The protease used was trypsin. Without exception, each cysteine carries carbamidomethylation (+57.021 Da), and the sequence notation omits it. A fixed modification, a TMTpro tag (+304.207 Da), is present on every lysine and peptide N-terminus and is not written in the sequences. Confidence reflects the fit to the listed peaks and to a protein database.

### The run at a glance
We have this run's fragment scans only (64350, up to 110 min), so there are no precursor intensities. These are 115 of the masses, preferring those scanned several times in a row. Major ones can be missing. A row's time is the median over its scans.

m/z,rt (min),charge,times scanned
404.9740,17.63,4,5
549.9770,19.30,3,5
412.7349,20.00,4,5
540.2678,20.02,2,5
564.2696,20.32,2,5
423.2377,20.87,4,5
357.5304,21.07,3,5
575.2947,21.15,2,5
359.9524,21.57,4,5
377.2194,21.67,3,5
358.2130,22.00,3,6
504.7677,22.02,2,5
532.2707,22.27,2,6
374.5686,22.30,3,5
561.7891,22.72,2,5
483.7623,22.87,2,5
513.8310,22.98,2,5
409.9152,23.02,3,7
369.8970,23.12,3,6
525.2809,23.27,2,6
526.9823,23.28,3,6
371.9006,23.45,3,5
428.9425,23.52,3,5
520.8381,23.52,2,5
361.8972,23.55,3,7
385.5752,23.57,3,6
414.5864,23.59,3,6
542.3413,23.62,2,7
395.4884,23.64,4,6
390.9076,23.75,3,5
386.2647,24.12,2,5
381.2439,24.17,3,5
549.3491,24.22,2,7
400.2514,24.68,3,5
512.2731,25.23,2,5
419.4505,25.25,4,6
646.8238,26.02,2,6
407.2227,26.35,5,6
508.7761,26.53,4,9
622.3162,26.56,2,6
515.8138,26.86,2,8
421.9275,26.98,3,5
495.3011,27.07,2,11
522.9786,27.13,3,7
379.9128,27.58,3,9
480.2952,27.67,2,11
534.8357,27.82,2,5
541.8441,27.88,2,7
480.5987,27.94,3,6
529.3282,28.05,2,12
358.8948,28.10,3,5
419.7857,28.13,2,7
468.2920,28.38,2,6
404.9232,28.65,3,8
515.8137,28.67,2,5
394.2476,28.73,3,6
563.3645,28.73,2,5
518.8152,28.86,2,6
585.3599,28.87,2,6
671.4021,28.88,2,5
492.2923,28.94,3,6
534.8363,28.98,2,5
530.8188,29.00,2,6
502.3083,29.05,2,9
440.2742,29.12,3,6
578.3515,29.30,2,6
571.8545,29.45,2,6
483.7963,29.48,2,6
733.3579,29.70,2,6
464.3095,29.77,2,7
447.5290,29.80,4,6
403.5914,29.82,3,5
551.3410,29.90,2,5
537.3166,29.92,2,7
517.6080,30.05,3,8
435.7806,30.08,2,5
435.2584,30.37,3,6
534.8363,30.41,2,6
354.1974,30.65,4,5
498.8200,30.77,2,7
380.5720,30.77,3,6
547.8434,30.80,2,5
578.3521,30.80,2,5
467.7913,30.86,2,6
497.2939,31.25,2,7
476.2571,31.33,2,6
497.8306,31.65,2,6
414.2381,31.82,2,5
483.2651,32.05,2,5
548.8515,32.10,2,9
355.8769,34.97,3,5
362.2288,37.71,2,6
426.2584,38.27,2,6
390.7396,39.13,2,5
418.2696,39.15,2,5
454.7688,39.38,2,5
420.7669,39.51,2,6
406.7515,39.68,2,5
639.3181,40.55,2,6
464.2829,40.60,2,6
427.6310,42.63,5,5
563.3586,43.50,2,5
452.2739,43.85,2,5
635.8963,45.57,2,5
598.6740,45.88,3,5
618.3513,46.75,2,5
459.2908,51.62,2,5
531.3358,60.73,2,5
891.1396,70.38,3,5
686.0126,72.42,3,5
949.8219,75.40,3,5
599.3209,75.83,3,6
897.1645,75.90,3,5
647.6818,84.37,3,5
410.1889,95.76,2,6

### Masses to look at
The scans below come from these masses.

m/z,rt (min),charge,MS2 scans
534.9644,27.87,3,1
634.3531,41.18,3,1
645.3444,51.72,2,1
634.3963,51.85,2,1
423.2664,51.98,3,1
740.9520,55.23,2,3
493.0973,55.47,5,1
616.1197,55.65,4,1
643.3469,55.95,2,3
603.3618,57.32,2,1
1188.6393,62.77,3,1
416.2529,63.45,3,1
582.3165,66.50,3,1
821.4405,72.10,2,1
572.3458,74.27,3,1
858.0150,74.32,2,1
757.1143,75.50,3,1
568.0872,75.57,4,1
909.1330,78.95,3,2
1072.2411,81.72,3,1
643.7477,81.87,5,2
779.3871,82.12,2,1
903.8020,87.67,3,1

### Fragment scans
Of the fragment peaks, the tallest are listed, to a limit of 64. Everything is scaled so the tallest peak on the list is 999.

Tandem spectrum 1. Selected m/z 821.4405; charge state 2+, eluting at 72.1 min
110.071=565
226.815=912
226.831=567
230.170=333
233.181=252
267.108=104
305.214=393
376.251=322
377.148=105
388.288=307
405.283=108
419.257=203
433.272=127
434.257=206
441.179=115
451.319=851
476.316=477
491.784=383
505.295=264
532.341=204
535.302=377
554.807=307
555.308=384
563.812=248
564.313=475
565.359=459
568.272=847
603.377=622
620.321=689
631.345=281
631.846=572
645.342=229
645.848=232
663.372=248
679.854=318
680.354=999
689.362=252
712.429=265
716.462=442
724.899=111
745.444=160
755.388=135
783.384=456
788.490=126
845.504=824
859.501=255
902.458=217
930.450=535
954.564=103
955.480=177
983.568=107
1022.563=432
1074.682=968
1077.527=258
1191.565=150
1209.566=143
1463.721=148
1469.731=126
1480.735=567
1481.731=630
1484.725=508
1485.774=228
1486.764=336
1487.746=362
Peaks accounted for: [(451.319, "y1"), (565.359, "y2"), (712.429, "y3"), (859.501, "y4"), (1022.563, "y5"), (376.251, "b1"), (505.295, "b2"), (620.321, "b3"), (783.384, "b4"), (930.450, "b5"), (1077.527, "b6"), (1191.565, "b7"), (755.388, "a4"), (902.458, "a5"), (305.214, "tag ion")]
Candidate sequences:
1. AEDYFFNK - 0.99

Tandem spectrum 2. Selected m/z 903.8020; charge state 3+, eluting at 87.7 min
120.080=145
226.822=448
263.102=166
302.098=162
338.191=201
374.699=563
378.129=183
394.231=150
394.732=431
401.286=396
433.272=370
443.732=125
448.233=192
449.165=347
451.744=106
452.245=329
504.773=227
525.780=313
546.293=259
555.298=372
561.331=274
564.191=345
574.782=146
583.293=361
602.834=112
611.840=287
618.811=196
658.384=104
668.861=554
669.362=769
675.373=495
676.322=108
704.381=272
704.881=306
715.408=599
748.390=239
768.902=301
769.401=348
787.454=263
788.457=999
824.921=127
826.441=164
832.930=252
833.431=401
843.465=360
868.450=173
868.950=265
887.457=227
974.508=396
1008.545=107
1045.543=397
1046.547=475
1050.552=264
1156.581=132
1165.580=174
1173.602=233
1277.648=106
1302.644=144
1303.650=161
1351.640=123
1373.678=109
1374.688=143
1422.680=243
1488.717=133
Peaks accounted for: [(401.286, "y3"), (658.384, "y6"), (715.408, "y7"), (843.465, "y8"), (974.508, "y9"), (1045.543, "y10"), (1173.602, "y11"), (1302.644, "y12"), (1373.678, "y13"), (748.390, "b4"), (374.699, "b4²⁺"), (448.233, "b5²⁺"), (1008.545, "b6"), (504.773, "b6²⁺"), (555.298, "b7²⁺"), (611.840, "b8²⁺"), (668.861, "b9²⁺"), (704.381, "b10²⁺"), (768.902, "b11²⁺"), (832.930, "b12²⁺"), (868.450, "b13²⁺"), (826.441, "y8-NH3"), (1156.581, "y11-NH3"), (546.293, "b7-H2O²⁺"), (602.834, "b8-H2O²⁺"), (378.129, "internal-DDF"), (120.080, "imm. F"), (669.362, "b9²⁺ isotope"), (704.881, "b10²⁺ isotope"), (769.401, "b11²⁺ isotope"), (833.431, "b12²⁺ isotope"), (868.950, "b13²⁺ isotope"), (1046.547, "y10 isotope"), (1303.650, "y12 isotope"), (1374.688, "y13 isotope")]
Candidate sequences:
1. RGDDFITLNAEQAMQGAADILR - 0.99

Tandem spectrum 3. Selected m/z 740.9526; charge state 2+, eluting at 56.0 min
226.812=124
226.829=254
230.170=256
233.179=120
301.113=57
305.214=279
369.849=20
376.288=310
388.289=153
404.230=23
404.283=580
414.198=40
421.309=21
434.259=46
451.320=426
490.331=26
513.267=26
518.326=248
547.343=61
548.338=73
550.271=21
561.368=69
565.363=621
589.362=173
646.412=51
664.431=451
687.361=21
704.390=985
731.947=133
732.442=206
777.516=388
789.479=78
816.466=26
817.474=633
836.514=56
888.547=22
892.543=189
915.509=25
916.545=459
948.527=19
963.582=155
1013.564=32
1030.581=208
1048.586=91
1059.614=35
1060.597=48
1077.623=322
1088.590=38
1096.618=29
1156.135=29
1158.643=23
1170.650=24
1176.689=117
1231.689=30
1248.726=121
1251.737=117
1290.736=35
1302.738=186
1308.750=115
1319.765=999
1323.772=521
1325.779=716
Peaks accounted for: [(451.320, "y1"), (565.363, "y2"), (664.431, "y3"), (777.516, "y4"), (892.543, "y5"), (963.582, "y6"), (1077.623, "y7"), (404.283, "b1"), (518.326, "b2"), (589.362, "b3"), (704.390, "b4"), (817.474, "b5"), (916.545, "b6"), (1030.581, "b7"), (548.338, "y2-NH3"), (1059.614, "y7-H2O"), (1060.597, "y7-NH3"), (687.361, "b4-NH3"), (1013.564, "b7-NH3"), (376.288, "a1"), (490.331, "a2"), (561.368, "a3"), (789.479, "a5"), (888.547, "a6"), (731.947, "precursor-H2O²⁺"), (732.442, "precursor-NH3²⁺"), (301.113, "internal-NAD"), (414.198, "internal-NADI"), (305.214, "tag ion")]
Candidate sequences:
1. VNADIVNK - 0.99

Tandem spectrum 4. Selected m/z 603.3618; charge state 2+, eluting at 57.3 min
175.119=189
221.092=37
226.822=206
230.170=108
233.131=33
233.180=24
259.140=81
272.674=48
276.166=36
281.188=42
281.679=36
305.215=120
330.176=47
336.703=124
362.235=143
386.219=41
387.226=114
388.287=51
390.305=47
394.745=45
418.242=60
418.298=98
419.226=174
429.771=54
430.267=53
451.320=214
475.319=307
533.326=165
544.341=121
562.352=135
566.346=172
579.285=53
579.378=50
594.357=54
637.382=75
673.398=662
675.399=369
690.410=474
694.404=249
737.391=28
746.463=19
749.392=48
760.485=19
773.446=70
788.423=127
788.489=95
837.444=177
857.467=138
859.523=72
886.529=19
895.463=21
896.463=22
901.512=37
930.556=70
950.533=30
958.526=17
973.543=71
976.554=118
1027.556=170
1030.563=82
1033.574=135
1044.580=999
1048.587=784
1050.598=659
Peaks accounted for: [(175.119, "y1"), (276.166, "y2"), (418.242, "y4"), (673.398, "y7"), (788.423, "y8"), (418.298, "b1"), (533.326, "b2"), (675.399, "b4"), (788.489, "b5"), (859.523, "b6"), (930.556, "b7"), (259.140, "y2-NH3"), (330.176, "y3-NH3"), (390.305, "a1"), (760.485, "a5"), (594.357, "precursor-H2O²⁺"), (305.215, "tag ion")]
Candidate sequences:
1. IDAAIAATR - 0.99
Likely interfering peptide: GISQM(ox)IYGADK/3 at m/z 603.00, with y1 451.320, b2 475.319, b3 562.352, y2 566.346, y3 637.382, b4 690.410, y4 694.404, b5 837.444, y5 857.467, b6 950.533

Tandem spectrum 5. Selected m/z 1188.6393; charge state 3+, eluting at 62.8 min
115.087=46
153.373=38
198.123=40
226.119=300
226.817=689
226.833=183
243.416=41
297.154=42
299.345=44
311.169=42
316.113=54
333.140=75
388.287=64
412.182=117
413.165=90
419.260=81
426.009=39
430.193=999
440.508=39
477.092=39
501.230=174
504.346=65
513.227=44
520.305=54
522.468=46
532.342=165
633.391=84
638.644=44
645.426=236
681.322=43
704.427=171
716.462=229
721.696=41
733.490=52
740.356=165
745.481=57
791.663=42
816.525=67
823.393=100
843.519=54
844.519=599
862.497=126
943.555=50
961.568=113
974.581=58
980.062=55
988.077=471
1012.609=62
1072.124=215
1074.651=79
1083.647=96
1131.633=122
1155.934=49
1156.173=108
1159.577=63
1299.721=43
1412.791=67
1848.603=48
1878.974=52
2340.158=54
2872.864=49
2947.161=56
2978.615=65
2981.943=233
Peaks accounted for: [(333.140, "y3"), (430.193, "y4"), (501.230, "y5"), (740.356, "y8"), (419.260, "b1"), (532.342, "b2"), (645.426, "b3"), (716.462, "b4"), (844.519, "b5"), (1012.609, "b7"), (1083.647, "b8"), (988.077, "b14²⁺"), (1072.124, "b16²⁺"), (1156.173, "b18²⁺"), (316.113, "y3-NH3"), (412.182, "y4-H2O"), (413.165, "y4-NH3"), (823.393, "y9-H2O"), (504.346, "a2"), (816.525, "a5"), (198.123, "internal-QP-CO"), (226.119, "internal-QP"), (297.154, "internal-AQP"), (311.169, "internal-PAAA"), (513.227, "internal-PQADT"), (633.391, "internal-EAK")]
Candidate sequences:
1. NLLAQPAAGTTEAKPAPAPQADTPAAAPQGE picked at isotope +1 - 0.90

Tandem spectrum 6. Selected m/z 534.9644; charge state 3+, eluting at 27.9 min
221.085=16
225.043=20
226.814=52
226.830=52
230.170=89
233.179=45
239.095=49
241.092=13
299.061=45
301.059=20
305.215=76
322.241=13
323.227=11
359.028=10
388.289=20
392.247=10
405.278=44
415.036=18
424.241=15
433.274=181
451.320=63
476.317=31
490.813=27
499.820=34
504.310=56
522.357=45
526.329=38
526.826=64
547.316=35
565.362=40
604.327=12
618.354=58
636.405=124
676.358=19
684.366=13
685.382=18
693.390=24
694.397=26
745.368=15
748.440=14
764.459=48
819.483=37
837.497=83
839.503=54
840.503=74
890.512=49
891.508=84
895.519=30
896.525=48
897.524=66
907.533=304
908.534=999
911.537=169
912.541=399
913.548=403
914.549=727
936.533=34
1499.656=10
Peaks accounted for: [(451.320, "y1"), (433.274, "b1"), (504.310, "b2"), (748.440, "b4"), (819.483, "b5"), (890.512, "b6"), (405.278, "a1"), (476.317, "a2"), (305.215, "tag ion")]
Candidate sequences:
1. QAFPAAM(ox)DK - 0.65

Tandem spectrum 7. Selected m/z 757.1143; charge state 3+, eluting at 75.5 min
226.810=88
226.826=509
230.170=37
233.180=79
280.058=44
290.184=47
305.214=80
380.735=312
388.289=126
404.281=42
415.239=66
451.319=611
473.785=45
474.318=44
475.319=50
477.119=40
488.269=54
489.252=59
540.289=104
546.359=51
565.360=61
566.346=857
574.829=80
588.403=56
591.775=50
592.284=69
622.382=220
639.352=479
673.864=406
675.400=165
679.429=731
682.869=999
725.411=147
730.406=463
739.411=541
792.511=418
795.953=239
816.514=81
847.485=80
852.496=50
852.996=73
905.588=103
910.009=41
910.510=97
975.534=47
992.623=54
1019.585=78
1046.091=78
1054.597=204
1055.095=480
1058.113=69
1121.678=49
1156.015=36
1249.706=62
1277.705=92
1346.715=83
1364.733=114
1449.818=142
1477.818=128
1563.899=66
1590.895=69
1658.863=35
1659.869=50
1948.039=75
Peaks accounted for: [(451.319, "y1"), (566.346, "y2"), (679.429, "y3"), (792.511, "y4"), (905.588, "y5"), (992.623, "y6"), (1121.678, "y7"), (380.735, "b4²⁺"), (473.785, "b6²⁺"), (574.829, "b8²⁺"), (1277.705, "b9"), (639.352, "b9²⁺"), (1364.733, "b10"), (682.869, "b10²⁺"), (1477.818, "b11"), (739.411, "b11²⁺"), (1590.895, "b12"), (795.953, "b12²⁺"), (852.496, "b13²⁺"), (910.009, "b14²⁺"), (1346.715, "b10-H2O"), (673.864, "b10-H2O²⁺"), (730.406, "b11-H2O²⁺"), (1249.706, "a9"), (1449.818, "a11"), (305.214, "tag ion"), (852.996, "b13²⁺ isotope")]
Candidate sequences:
1. ARLDVSTTESLLIDK - 0.99

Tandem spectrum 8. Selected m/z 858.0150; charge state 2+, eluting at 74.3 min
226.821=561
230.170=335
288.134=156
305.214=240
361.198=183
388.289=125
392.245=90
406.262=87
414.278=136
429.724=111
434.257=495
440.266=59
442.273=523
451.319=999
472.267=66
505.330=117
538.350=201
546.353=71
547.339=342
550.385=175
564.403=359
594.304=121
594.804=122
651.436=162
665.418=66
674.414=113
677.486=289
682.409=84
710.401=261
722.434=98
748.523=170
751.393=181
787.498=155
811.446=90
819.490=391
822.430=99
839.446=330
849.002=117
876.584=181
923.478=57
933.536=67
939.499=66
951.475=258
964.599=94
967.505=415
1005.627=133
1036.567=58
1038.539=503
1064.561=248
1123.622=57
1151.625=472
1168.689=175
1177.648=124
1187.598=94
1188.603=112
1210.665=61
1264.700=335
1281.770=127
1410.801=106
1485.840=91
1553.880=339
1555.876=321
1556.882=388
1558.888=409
Peaks accounted for: [(451.319, "y1"), (564.403, "y2"), (677.486, "y3"), (748.523, "y4"), (876.584, "y5"), (1005.627, "y6"), (1168.689, "y7"), (1281.770, "y8"), (434.257, "b1"), (547.339, "b2"), (710.401, "b3"), (839.446, "b4"), (967.505, "b5"), (1038.539, "b6"), (1151.625, "b7"), (1264.700, "b8"), (406.262, "a1"), (682.409, "a3"), (811.446, "a4"), (849.002, "precursor-H2O²⁺"), (305.214, "tag ion")]
Candidate sequences:
1. ELYEQALLK - 0.99

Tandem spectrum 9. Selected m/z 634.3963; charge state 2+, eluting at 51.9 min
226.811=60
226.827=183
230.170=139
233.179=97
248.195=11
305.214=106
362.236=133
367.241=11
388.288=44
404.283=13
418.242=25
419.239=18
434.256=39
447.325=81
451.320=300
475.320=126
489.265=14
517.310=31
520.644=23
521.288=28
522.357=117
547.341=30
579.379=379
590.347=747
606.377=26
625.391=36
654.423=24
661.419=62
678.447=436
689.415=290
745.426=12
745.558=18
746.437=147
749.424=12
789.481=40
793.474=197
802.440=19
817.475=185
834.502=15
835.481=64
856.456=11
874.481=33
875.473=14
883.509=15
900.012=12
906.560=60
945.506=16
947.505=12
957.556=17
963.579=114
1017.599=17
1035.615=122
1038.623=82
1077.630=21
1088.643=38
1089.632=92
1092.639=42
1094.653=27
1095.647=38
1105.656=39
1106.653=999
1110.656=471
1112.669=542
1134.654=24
Peaks accounted for: [(451.320, "y1"), (522.357, "y2"), (579.379, "y3"), (678.447, "y4"), (793.474, "y5"), (906.560, "y6"), (362.236, "b1"), (475.320, "b2"), (590.347, "b3"), (689.415, "b4"), (746.437, "b5"), (817.475, "b6"), (661.419, "y4-NH3"), (447.325, "a2"), (789.481, "a6"), (625.391, "precursor-H2O²⁺"), (305.214, "tag ion")]
Candidate sequences:
1. GIDVGAK - 0.99

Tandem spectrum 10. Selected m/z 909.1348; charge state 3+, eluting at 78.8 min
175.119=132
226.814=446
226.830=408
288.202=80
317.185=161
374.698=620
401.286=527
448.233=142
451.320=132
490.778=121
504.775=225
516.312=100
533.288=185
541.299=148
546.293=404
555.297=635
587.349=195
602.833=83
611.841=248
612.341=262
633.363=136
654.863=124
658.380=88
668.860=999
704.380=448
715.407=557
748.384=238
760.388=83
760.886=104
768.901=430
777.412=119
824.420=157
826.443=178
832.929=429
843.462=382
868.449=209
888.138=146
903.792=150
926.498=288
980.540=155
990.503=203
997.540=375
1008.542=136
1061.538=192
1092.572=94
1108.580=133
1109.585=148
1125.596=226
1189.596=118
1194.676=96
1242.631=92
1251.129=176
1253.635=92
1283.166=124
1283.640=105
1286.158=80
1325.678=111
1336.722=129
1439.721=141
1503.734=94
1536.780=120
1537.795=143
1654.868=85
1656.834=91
Compared with scan 2, this peptide measures about 16.00 Da heavier. Recurring here: scan 2's b10²⁺, b11²⁺, b12²⁺, b13²⁺, y3, y6, y7 and y8. Shifted by that mass: that scan's y9 to 990.503, y10 to 1061.538, y11 to 1189.596.
Peaks accounted for: [(175.119, "y1"), (288.202, "y2"), (401.286, "y3"), (516.312, "y4"), (587.349, "y5"), (658.380, "y6"), (715.407, "y7"), (843.462, "y8"), (990.503, "y9"), (1061.538, "y10"), (1189.596, "y11"), (633.363, "b3"), (317.185, "b3²⁺"), (748.384, "b4"), (374.698, "b4²⁺"), (448.233, "b5²⁺"), (1008.542, "b6"), (504.775, "b6²⁺"), (1109.585, "b7"), (555.297, "b7²⁺"), (611.841, "b8²⁺"), (1336.722, "b9"), (668.860, "b9²⁺"), (704.380, "b10²⁺"), (1536.780, "b11"), (768.901, "b11²⁺"), (832.929, "b12²⁺"), (868.449, "b13²⁺"), (826.443, "y8-NH3"), (926.498, "y9-CH4SO"), (997.540, "y10-CH4SO"), (1125.596, "y11-CH4SO"), (1325.678, "y13-CH4SO"), (1439.721, "y14-CH4SO"), (546.293, "b7-H2O²⁺"), (602.833, "b8-H2O²⁺"), (760.388, "b11-NH3²⁺"), (824.420, "b12-NH3²⁺"), (980.540, "a6"), (612.341, "b8²⁺ isotope"), (760.886, "b11-NH3²⁺ isotope"), (1537.795, "b11 isotope")]
Candidate sequences:
1. RGDDFITLNAEQAM(ox)QGAADILR - 0.99

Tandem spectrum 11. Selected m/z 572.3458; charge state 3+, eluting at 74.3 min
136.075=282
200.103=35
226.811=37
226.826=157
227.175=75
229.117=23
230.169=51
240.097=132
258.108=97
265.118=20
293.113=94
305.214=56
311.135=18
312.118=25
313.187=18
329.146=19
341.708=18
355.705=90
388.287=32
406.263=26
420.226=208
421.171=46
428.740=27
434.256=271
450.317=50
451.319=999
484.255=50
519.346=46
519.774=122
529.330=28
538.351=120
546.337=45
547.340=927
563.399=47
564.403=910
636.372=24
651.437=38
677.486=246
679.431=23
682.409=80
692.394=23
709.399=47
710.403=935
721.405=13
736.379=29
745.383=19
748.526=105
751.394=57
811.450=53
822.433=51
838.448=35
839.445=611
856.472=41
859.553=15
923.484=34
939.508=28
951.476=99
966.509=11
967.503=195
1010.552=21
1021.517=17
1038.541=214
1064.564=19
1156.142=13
The same neutral mass as scan 8, in a different charge state and at about the same time. Shared peaks include that scan's b3, b4, b5, b6, y1, y2, y3 and y4.
Peaks accounted for: [(451.319, "y1"), (564.403, "y2"), (677.486, "y3"), (748.526, "y4"), (434.256, "b1"), (547.340, "b2"), (710.403, "b3"), (839.445, "b4"), (967.503, "b5"), (1038.541, "b6"), (859.553, "y5-NH3"), (529.330, "b2-H2O"), (692.394, "b3-H2O"), (1021.517, "b6-NH3"), (406.263, "a1"), (519.346, "a2"), (682.409, "a3"), (811.450, "a4"), (939.508, "a5"), (1010.552, "a6"), (200.103, "internal-QA"), (227.175, "internal-LL"), (240.097, "internal-EQ-H2O"), (258.108, "internal-EQ"), (265.118, "internal-YE-CO"), (293.113, "internal-YE"), (311.135, "internal-EQA-H2O"), (313.187, "internal-QAL"), (329.146, "internal-EQA"), (421.171, "internal-YEQ"), (136.075, "imm. Y"), (305.214, "tag ion")]
Candidate sequences:
1. ELYEQALLK - 0.99

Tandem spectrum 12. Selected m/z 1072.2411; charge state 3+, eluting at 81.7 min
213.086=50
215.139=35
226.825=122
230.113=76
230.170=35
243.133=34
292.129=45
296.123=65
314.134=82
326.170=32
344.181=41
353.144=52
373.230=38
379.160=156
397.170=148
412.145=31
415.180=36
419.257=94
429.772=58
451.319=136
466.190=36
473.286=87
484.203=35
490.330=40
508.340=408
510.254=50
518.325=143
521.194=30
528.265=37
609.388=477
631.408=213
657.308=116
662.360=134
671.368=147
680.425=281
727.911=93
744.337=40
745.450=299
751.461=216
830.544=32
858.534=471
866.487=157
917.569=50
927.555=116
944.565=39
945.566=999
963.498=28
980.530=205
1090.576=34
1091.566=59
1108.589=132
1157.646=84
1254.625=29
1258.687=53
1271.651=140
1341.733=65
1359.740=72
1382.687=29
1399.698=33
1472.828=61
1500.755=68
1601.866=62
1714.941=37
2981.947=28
Peaks accounted for: [(451.319, "y1"), (508.340, "y2"), (609.388, "y3"), (680.425, "y4"), (751.461, "y5"), (866.487, "y6"), (980.530, "y7"), (1108.589, "y8"), (1271.651, "y9"), (1399.698, "y10"), (1500.755, "y11"), (419.257, "b1"), (518.325, "b2"), (631.408, "b3"), (745.450, "b4"), (858.534, "b5"), (945.566, "b6"), (1157.646, "b8"), (1258.687, "b9"), (1359.740, "b10"), (1472.828, "b11"), (1601.866, "b12"), (1714.941, "b13"), (963.498, "y7-NH3"), (1090.576, "y8-H2O"), (1091.566, "y8-NH3"), (1254.625, "y9-NH3"), (1382.687, "y10-NH3"), (927.555, "b6-H2O"), (1341.733, "b10-H2O"), (490.330, "a2"), (830.544, "a5"), (917.569, "a6"), (213.086, "internal-PD"), (215.139, "internal-TI"), (230.113, "internal-TQ"), (243.133, "internal-IE"), (292.129, "internal-QY"), (296.123, "internal-PDT-H2O"), (314.134, "internal-PDT"), (326.170, "internal-TIE-H2O"), (344.181, "internal-TIE"), (415.180, "internal-PDTT"), (521.194, "internal-YQND"), (528.265, "internal-PDTTI"), (657.308, "internal-PDTTIE")]
Candidate sequences:
1. NVLNLSPDTTIEITQYQNDAATGK - 0.99

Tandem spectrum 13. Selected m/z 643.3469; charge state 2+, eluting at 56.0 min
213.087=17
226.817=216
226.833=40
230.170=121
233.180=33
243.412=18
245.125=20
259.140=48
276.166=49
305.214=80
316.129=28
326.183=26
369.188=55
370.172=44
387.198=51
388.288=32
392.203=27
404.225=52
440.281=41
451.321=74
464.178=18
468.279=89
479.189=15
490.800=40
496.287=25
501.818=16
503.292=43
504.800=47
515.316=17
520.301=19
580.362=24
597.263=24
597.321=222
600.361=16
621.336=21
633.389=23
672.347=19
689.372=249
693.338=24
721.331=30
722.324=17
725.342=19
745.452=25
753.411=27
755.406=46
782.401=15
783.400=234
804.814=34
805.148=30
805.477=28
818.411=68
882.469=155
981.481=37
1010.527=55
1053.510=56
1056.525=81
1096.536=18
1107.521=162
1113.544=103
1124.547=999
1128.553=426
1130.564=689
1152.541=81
Peaks accounted for: [(276.166, "y2"), (404.225, "y3"), (503.292, "y4"), (689.372, "y5"), (818.411, "y6"), (468.279, "b1"), (597.321, "b2"), (783.400, "b3"), (882.469, "b4"), (1010.527, "b5"), (259.140, "y2-NH3"), (387.198, "y3-NH3"), (672.347, "y5-NH3"), (440.281, "a1"), (755.406, "a3"), (305.214, "tag ion")]
Candidate sequences:
1. YEWVQTR - 0.99

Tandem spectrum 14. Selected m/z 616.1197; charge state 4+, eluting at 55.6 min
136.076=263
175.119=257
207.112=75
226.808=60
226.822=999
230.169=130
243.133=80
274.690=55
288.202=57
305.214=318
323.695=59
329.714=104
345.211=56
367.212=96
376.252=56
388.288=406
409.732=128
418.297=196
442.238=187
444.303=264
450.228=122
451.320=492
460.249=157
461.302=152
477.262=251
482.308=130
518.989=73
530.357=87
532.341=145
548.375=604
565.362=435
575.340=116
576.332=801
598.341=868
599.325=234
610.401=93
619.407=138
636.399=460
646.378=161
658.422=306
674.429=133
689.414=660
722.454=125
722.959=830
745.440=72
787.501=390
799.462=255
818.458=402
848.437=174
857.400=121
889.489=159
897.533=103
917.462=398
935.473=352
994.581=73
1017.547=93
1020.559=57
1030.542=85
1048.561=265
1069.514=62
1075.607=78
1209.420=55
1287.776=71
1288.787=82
Peaks accounted for: [(451.320, "y1"), (548.375, "y2"), (274.690, "y2²⁺"), (619.407, "y3"), (787.501, "y5"), (610.401, "y6²⁺"), (674.429, "y8²⁺"), (722.959, "y9²⁺"), (482.308, "y9³⁺"), (477.262, "b2"), (576.332, "b3"), (689.414, "b4"), (818.458, "b5"), (889.489, "b6"), (1017.547, "b7"), (658.422, "internal-PGAK"), (305.214, "tag ion")]
Candidate sequences:
1. GDVLEAQPGAKPAAPK - 0.99
Likely interfering peptide: INNSDSLYANK/3 at m/z 616.34, with b2 532.341, y2 565.362, y3 636.399, y4 799.462, b5 848.437, b6 935.473, b7 1048.561

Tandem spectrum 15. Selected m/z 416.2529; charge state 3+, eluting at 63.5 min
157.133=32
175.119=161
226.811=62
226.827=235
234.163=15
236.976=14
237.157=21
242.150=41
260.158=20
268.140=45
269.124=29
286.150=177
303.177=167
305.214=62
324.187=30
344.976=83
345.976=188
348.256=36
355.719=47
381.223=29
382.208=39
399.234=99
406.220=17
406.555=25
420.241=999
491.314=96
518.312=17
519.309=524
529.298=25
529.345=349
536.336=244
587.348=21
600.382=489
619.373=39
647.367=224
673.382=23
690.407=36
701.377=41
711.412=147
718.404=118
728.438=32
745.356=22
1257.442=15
Peaks accounted for: [(175.119, "y1"), (303.177, "y2"), (529.345, "y4"), (600.382, "y5"), (728.438, "y6"), (420.241, "b1"), (519.309, "b2"), (647.367, "b3"), (718.404, "b4"), (286.150, "y2-NH3"), (399.234, "y3-NH3"), (711.412, "y6-NH3"), (701.377, "b4-NH3"), (491.314, "a2"), (619.373, "a3"), (690.407, "a4"), (242.150, "internal-LQ"), (305.214, "tag ion")]
Candidate sequences:
1. DVQALLQR - 0.99

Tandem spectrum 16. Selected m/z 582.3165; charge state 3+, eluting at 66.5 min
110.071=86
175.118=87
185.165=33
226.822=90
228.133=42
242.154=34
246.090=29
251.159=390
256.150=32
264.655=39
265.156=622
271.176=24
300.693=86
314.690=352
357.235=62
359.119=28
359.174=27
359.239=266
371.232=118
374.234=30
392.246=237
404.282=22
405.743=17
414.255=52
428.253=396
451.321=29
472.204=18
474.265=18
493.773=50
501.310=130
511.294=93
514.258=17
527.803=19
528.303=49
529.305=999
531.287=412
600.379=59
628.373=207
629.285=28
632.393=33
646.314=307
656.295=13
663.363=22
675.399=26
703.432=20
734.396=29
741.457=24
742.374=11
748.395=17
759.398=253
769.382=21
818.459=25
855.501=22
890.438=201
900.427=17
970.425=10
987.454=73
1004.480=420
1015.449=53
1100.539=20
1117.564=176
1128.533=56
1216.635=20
Peaks accounted for: [(175.118, "y1"), (359.239, "y3"), (474.265, "y4"), (531.287, "y5"), (646.314, "y6"), (759.398, "y7"), (890.438, "y8"), (1004.480, "y9"), (1117.564, "y10"), (1216.635, "y11"), (392.246, "b1"), (529.305, "b2"), (265.156, "b2²⁺"), (628.373, "b3"), (314.690, "b3²⁺"), (741.457, "b4"), (371.232, "b4²⁺"), (855.501, "b5"), (428.253, "b5²⁺"), (493.773, "b6²⁺"), (271.176, "y2-NH3"), (514.258, "y5-NH3"), (629.285, "y6-NH3"), (742.374, "y7-NH3"), (987.454, "y9-NH3"), (1100.539, "y10-NH3"), (511.294, "b2-H2O"), (256.150, "b2-H2O²⁺"), (501.310, "a2"), (600.379, "a3"), (228.133, "internal-IN"), (246.090, "internal-NM"), (359.119, "internal-DGDA"), (359.174, "internal-INM"), (110.071, "imm. H")]
Candidate sequences:
1. SHVINMLDGDALR - 0.99

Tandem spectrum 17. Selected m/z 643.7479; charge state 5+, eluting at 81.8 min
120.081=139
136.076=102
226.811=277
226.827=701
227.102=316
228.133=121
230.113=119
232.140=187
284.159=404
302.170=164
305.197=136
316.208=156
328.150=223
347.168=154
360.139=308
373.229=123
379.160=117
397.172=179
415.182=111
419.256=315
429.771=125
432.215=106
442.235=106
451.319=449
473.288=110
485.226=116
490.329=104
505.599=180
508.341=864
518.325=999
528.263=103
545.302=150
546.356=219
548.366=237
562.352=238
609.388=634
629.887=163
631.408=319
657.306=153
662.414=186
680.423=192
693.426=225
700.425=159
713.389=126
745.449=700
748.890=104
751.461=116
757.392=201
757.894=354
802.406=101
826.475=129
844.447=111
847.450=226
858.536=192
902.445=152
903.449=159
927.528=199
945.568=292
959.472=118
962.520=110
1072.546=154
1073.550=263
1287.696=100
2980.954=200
The same neutral mass as scan 12, in a different charge state and at about the same time. Shared peaks include scan 12's b4, b5, b6, y1, y2, y3, y4 and y5.
Peaks accounted for: [(451.319, "y1"), (508.341, "y2"), (609.388, "y3"), (305.197, "y3²⁺"), (680.423, "y4"), (751.461, "y5"), (419.256, "b1"), (518.325, "b2"), (631.408, "b3"), (745.449, "b4"), (858.536, "b5"), (945.568, "b6"), (662.414, "y4-H2O"), (962.520, "y7-H2O"), (490.329, "a2"), (230.113, "internal-ATG"), (415.182, "internal-PDTT"), (528.263, "internal-PDTTI"), (657.306, "internal-PDTTIE"), (136.076, "imm. Y")]
Candidate sequences:
1. NVLNLSPDTTIEITQYQNDAATGK - 0.90

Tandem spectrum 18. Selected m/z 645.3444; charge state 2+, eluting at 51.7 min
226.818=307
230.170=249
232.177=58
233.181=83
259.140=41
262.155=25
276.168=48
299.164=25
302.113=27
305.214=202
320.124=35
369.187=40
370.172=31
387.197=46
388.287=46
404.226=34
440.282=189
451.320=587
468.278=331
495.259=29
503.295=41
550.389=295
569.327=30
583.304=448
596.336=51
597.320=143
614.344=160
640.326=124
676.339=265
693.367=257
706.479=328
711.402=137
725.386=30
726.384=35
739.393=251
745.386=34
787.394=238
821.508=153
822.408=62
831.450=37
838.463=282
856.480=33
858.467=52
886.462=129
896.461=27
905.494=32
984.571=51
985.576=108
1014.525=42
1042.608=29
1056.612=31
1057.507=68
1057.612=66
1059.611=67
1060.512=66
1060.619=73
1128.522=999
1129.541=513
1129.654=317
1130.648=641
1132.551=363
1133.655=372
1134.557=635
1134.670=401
Against scan 13, the neutral mass is about 3.99 Da heavier. Shared peaks include that scan's b1, b2, y2, y3 and y4. Shifted by that mass: scan 13's b3 to 787.394, b4 to 886.462, b5 to 1014.525, y5 to 693.367, y6 to 822.408.
Peaks accounted for: [(276.168, "y2"), (404.226, "y3"), (503.295, "y4"), (693.367, "y5"), (822.408, "y6"), (468.278, "b1"), (597.320, "b2"), (787.394, "b3"), (886.462, "b4"), (1014.525, "b5"), (259.140, "y2-NH3"), (387.197, "y3-NH3"), (676.339, "y5-NH3"), (440.282, "a1"), (569.327, "a2"), (858.467, "a4"), (305.214, "tag ion")]
Candidate sequences:
1. YEW(kyn)VQTR - 0.90

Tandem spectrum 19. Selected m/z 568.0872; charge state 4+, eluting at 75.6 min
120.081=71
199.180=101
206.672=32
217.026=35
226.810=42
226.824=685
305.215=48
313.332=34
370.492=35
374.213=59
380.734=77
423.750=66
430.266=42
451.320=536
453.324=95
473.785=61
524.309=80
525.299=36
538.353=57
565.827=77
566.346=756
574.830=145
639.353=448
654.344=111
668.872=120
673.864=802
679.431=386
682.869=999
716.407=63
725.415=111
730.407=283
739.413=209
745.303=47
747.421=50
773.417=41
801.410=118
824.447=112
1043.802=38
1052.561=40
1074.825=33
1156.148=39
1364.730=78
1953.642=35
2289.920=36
Same neutral mass as scan 7, at another charge and at about the same time. Recurring here: scan 7's b8²⁺, b9²⁺, b10, b10²⁺, b11²⁺, y1, y2 and y3.
Peaks accounted for: [(451.320, "y1"), (566.346, "y2"), (679.431, "y3"), (380.734, "b4²⁺"), (430.266, "b5²⁺"), (473.785, "b6²⁺"), (524.309, "b7²⁺"), (574.830, "b8²⁺"), (639.353, "b9²⁺"), (1364.730, "b10"), (682.869, "b10²⁺"), (739.413, "b11²⁺"), (565.827, "b8-H2O²⁺"), (673.864, "b10-H2O²⁺"), (730.407, "b11-H2O²⁺"), (305.215, "tag ion")]
Candidate sequences:
1. ARLDVSTTESLLIDK - 0.99

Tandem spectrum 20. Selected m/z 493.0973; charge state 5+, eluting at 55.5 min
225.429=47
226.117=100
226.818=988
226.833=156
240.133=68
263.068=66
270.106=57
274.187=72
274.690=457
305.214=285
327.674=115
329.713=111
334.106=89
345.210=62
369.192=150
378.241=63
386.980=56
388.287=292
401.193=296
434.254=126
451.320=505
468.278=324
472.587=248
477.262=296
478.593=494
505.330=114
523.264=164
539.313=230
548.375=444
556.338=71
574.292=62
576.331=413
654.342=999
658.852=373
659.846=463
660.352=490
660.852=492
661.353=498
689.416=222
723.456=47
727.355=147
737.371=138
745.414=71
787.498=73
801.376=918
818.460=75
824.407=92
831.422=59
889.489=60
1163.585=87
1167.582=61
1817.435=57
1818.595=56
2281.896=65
The same neutral mass as scan 14, at another charge and at about the same time. The peaks in common include scan 14's b3, b4, b5, b6, y1, y2, y2²⁺ and y5.
Peaks accounted for: [(451.320, "y1"), (548.375, "y2"), (274.690, "y2²⁺"), (787.498, "y5"), (477.262, "b2"), (576.331, "b3"), (689.416, "b4"), (818.460, "b5"), (889.489, "b6"), (226.117, "internal-PGA"), (240.133, "internal-PAA"), (305.214, "tag ion")]
Candidate sequences:
1. GDVLEAQPGAKPAAPK - 0.99

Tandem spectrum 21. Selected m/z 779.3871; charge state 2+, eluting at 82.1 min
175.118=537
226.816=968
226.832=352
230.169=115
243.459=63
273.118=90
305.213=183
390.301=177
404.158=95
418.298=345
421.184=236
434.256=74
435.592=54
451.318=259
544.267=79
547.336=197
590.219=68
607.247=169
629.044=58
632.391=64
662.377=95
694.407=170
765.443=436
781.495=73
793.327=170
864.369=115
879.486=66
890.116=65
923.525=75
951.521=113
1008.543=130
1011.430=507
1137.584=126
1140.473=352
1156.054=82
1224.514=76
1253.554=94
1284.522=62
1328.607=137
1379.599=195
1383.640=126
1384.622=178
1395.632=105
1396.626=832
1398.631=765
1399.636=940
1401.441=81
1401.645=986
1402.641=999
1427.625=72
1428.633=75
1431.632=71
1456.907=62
Peaks accounted for: [(175.118, "y1"), (421.184, "y3"), (607.247, "y5"), (793.327, "y6"), (864.369, "y7"), (1011.430, "y8"), (1140.473, "y9"), (418.298, "b1"), (547.336, "b2"), (694.407, "b3"), (765.443, "b4"), (951.521, "b5"), (1008.543, "b6"), (1137.584, "b7"), (1383.640, "b9"), (273.118, "y2-NH3"), (404.158, "y3-NH3"), (590.219, "y5-NH3"), (390.301, "a1"), (923.525, "a5"), (305.213, "tag ion")]
Candidate sequences:
1. IEFAWGEMDR - 0.99

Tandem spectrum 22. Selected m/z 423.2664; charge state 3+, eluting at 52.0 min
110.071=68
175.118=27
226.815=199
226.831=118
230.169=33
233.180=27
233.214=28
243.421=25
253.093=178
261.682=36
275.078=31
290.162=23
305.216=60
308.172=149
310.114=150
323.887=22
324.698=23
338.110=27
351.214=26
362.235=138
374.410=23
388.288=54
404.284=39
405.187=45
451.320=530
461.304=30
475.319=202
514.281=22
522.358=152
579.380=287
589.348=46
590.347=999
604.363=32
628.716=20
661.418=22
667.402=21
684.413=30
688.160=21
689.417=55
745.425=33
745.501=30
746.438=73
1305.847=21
Same neutral mass as scan 9, in a different charge state and at about the same time. Recurring here: that scan's b1, b2, b3, b4, b5, y1, y2 and y3.
Peaks accounted for: [(451.320, "y1"), (522.358, "y2"), (261.682, "y2²⁺"), (579.380, "y3"), (362.235, "b1"), (475.319, "b2"), (590.347, "b3"), (689.417, "b4"), (746.438, "b5"), (661.418, "y4-NH3"), (305.216, "tag ion")]
Candidate sequences:
1. GIDVGAK - 0.98

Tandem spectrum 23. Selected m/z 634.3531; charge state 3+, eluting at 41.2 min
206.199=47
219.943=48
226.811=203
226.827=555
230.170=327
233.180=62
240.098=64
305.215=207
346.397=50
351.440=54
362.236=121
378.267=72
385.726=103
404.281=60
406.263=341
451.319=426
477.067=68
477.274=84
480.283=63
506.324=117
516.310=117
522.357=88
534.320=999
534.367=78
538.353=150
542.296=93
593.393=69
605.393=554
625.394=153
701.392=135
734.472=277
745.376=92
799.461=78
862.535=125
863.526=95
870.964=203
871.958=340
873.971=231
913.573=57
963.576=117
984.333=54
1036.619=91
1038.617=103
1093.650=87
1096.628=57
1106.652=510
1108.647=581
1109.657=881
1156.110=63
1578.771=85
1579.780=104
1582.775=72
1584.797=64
Peaks accounted for: -
Candidate sequences: not identified

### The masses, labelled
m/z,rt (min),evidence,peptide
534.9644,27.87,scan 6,QAFPAAM(ox)DK (uncertain)
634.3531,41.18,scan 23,unknown
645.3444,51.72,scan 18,YEW(kyn)VQTR
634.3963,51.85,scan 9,GIDVGAK
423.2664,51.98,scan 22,GIDVGAK
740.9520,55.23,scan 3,VNADIVNK
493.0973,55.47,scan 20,GDVLEAQPGAKPAAPK
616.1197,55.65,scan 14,GDVLEAQPGAKPAAPK
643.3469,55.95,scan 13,YEWVQTR
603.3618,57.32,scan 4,IDAAIAATR
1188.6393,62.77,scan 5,NLLAQPAAGTTEAKPAPAPQADTPAAAPQGE picked at isotope +1
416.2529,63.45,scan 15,DVQALLQR
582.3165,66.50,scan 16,SHVINMLDGDALR
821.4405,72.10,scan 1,AEDYFFNK
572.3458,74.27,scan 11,ELYEQALLK
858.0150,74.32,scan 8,ELYEQALLK
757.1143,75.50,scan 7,ARLDVSTTESLLIDK
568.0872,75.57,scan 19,ARLDVSTTESLLIDK
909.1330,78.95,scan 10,RGDDFITLNAEQAM(ox)QGAADILR
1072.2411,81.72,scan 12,NVLNLSPDTTIEITQYQNDAATGK
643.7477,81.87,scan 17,NVLNLSPDTTIEITQYQNDAATGK
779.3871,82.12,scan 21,IEFAWGEMDR
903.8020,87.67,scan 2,RGDDFITLNAEQAMQGAADILR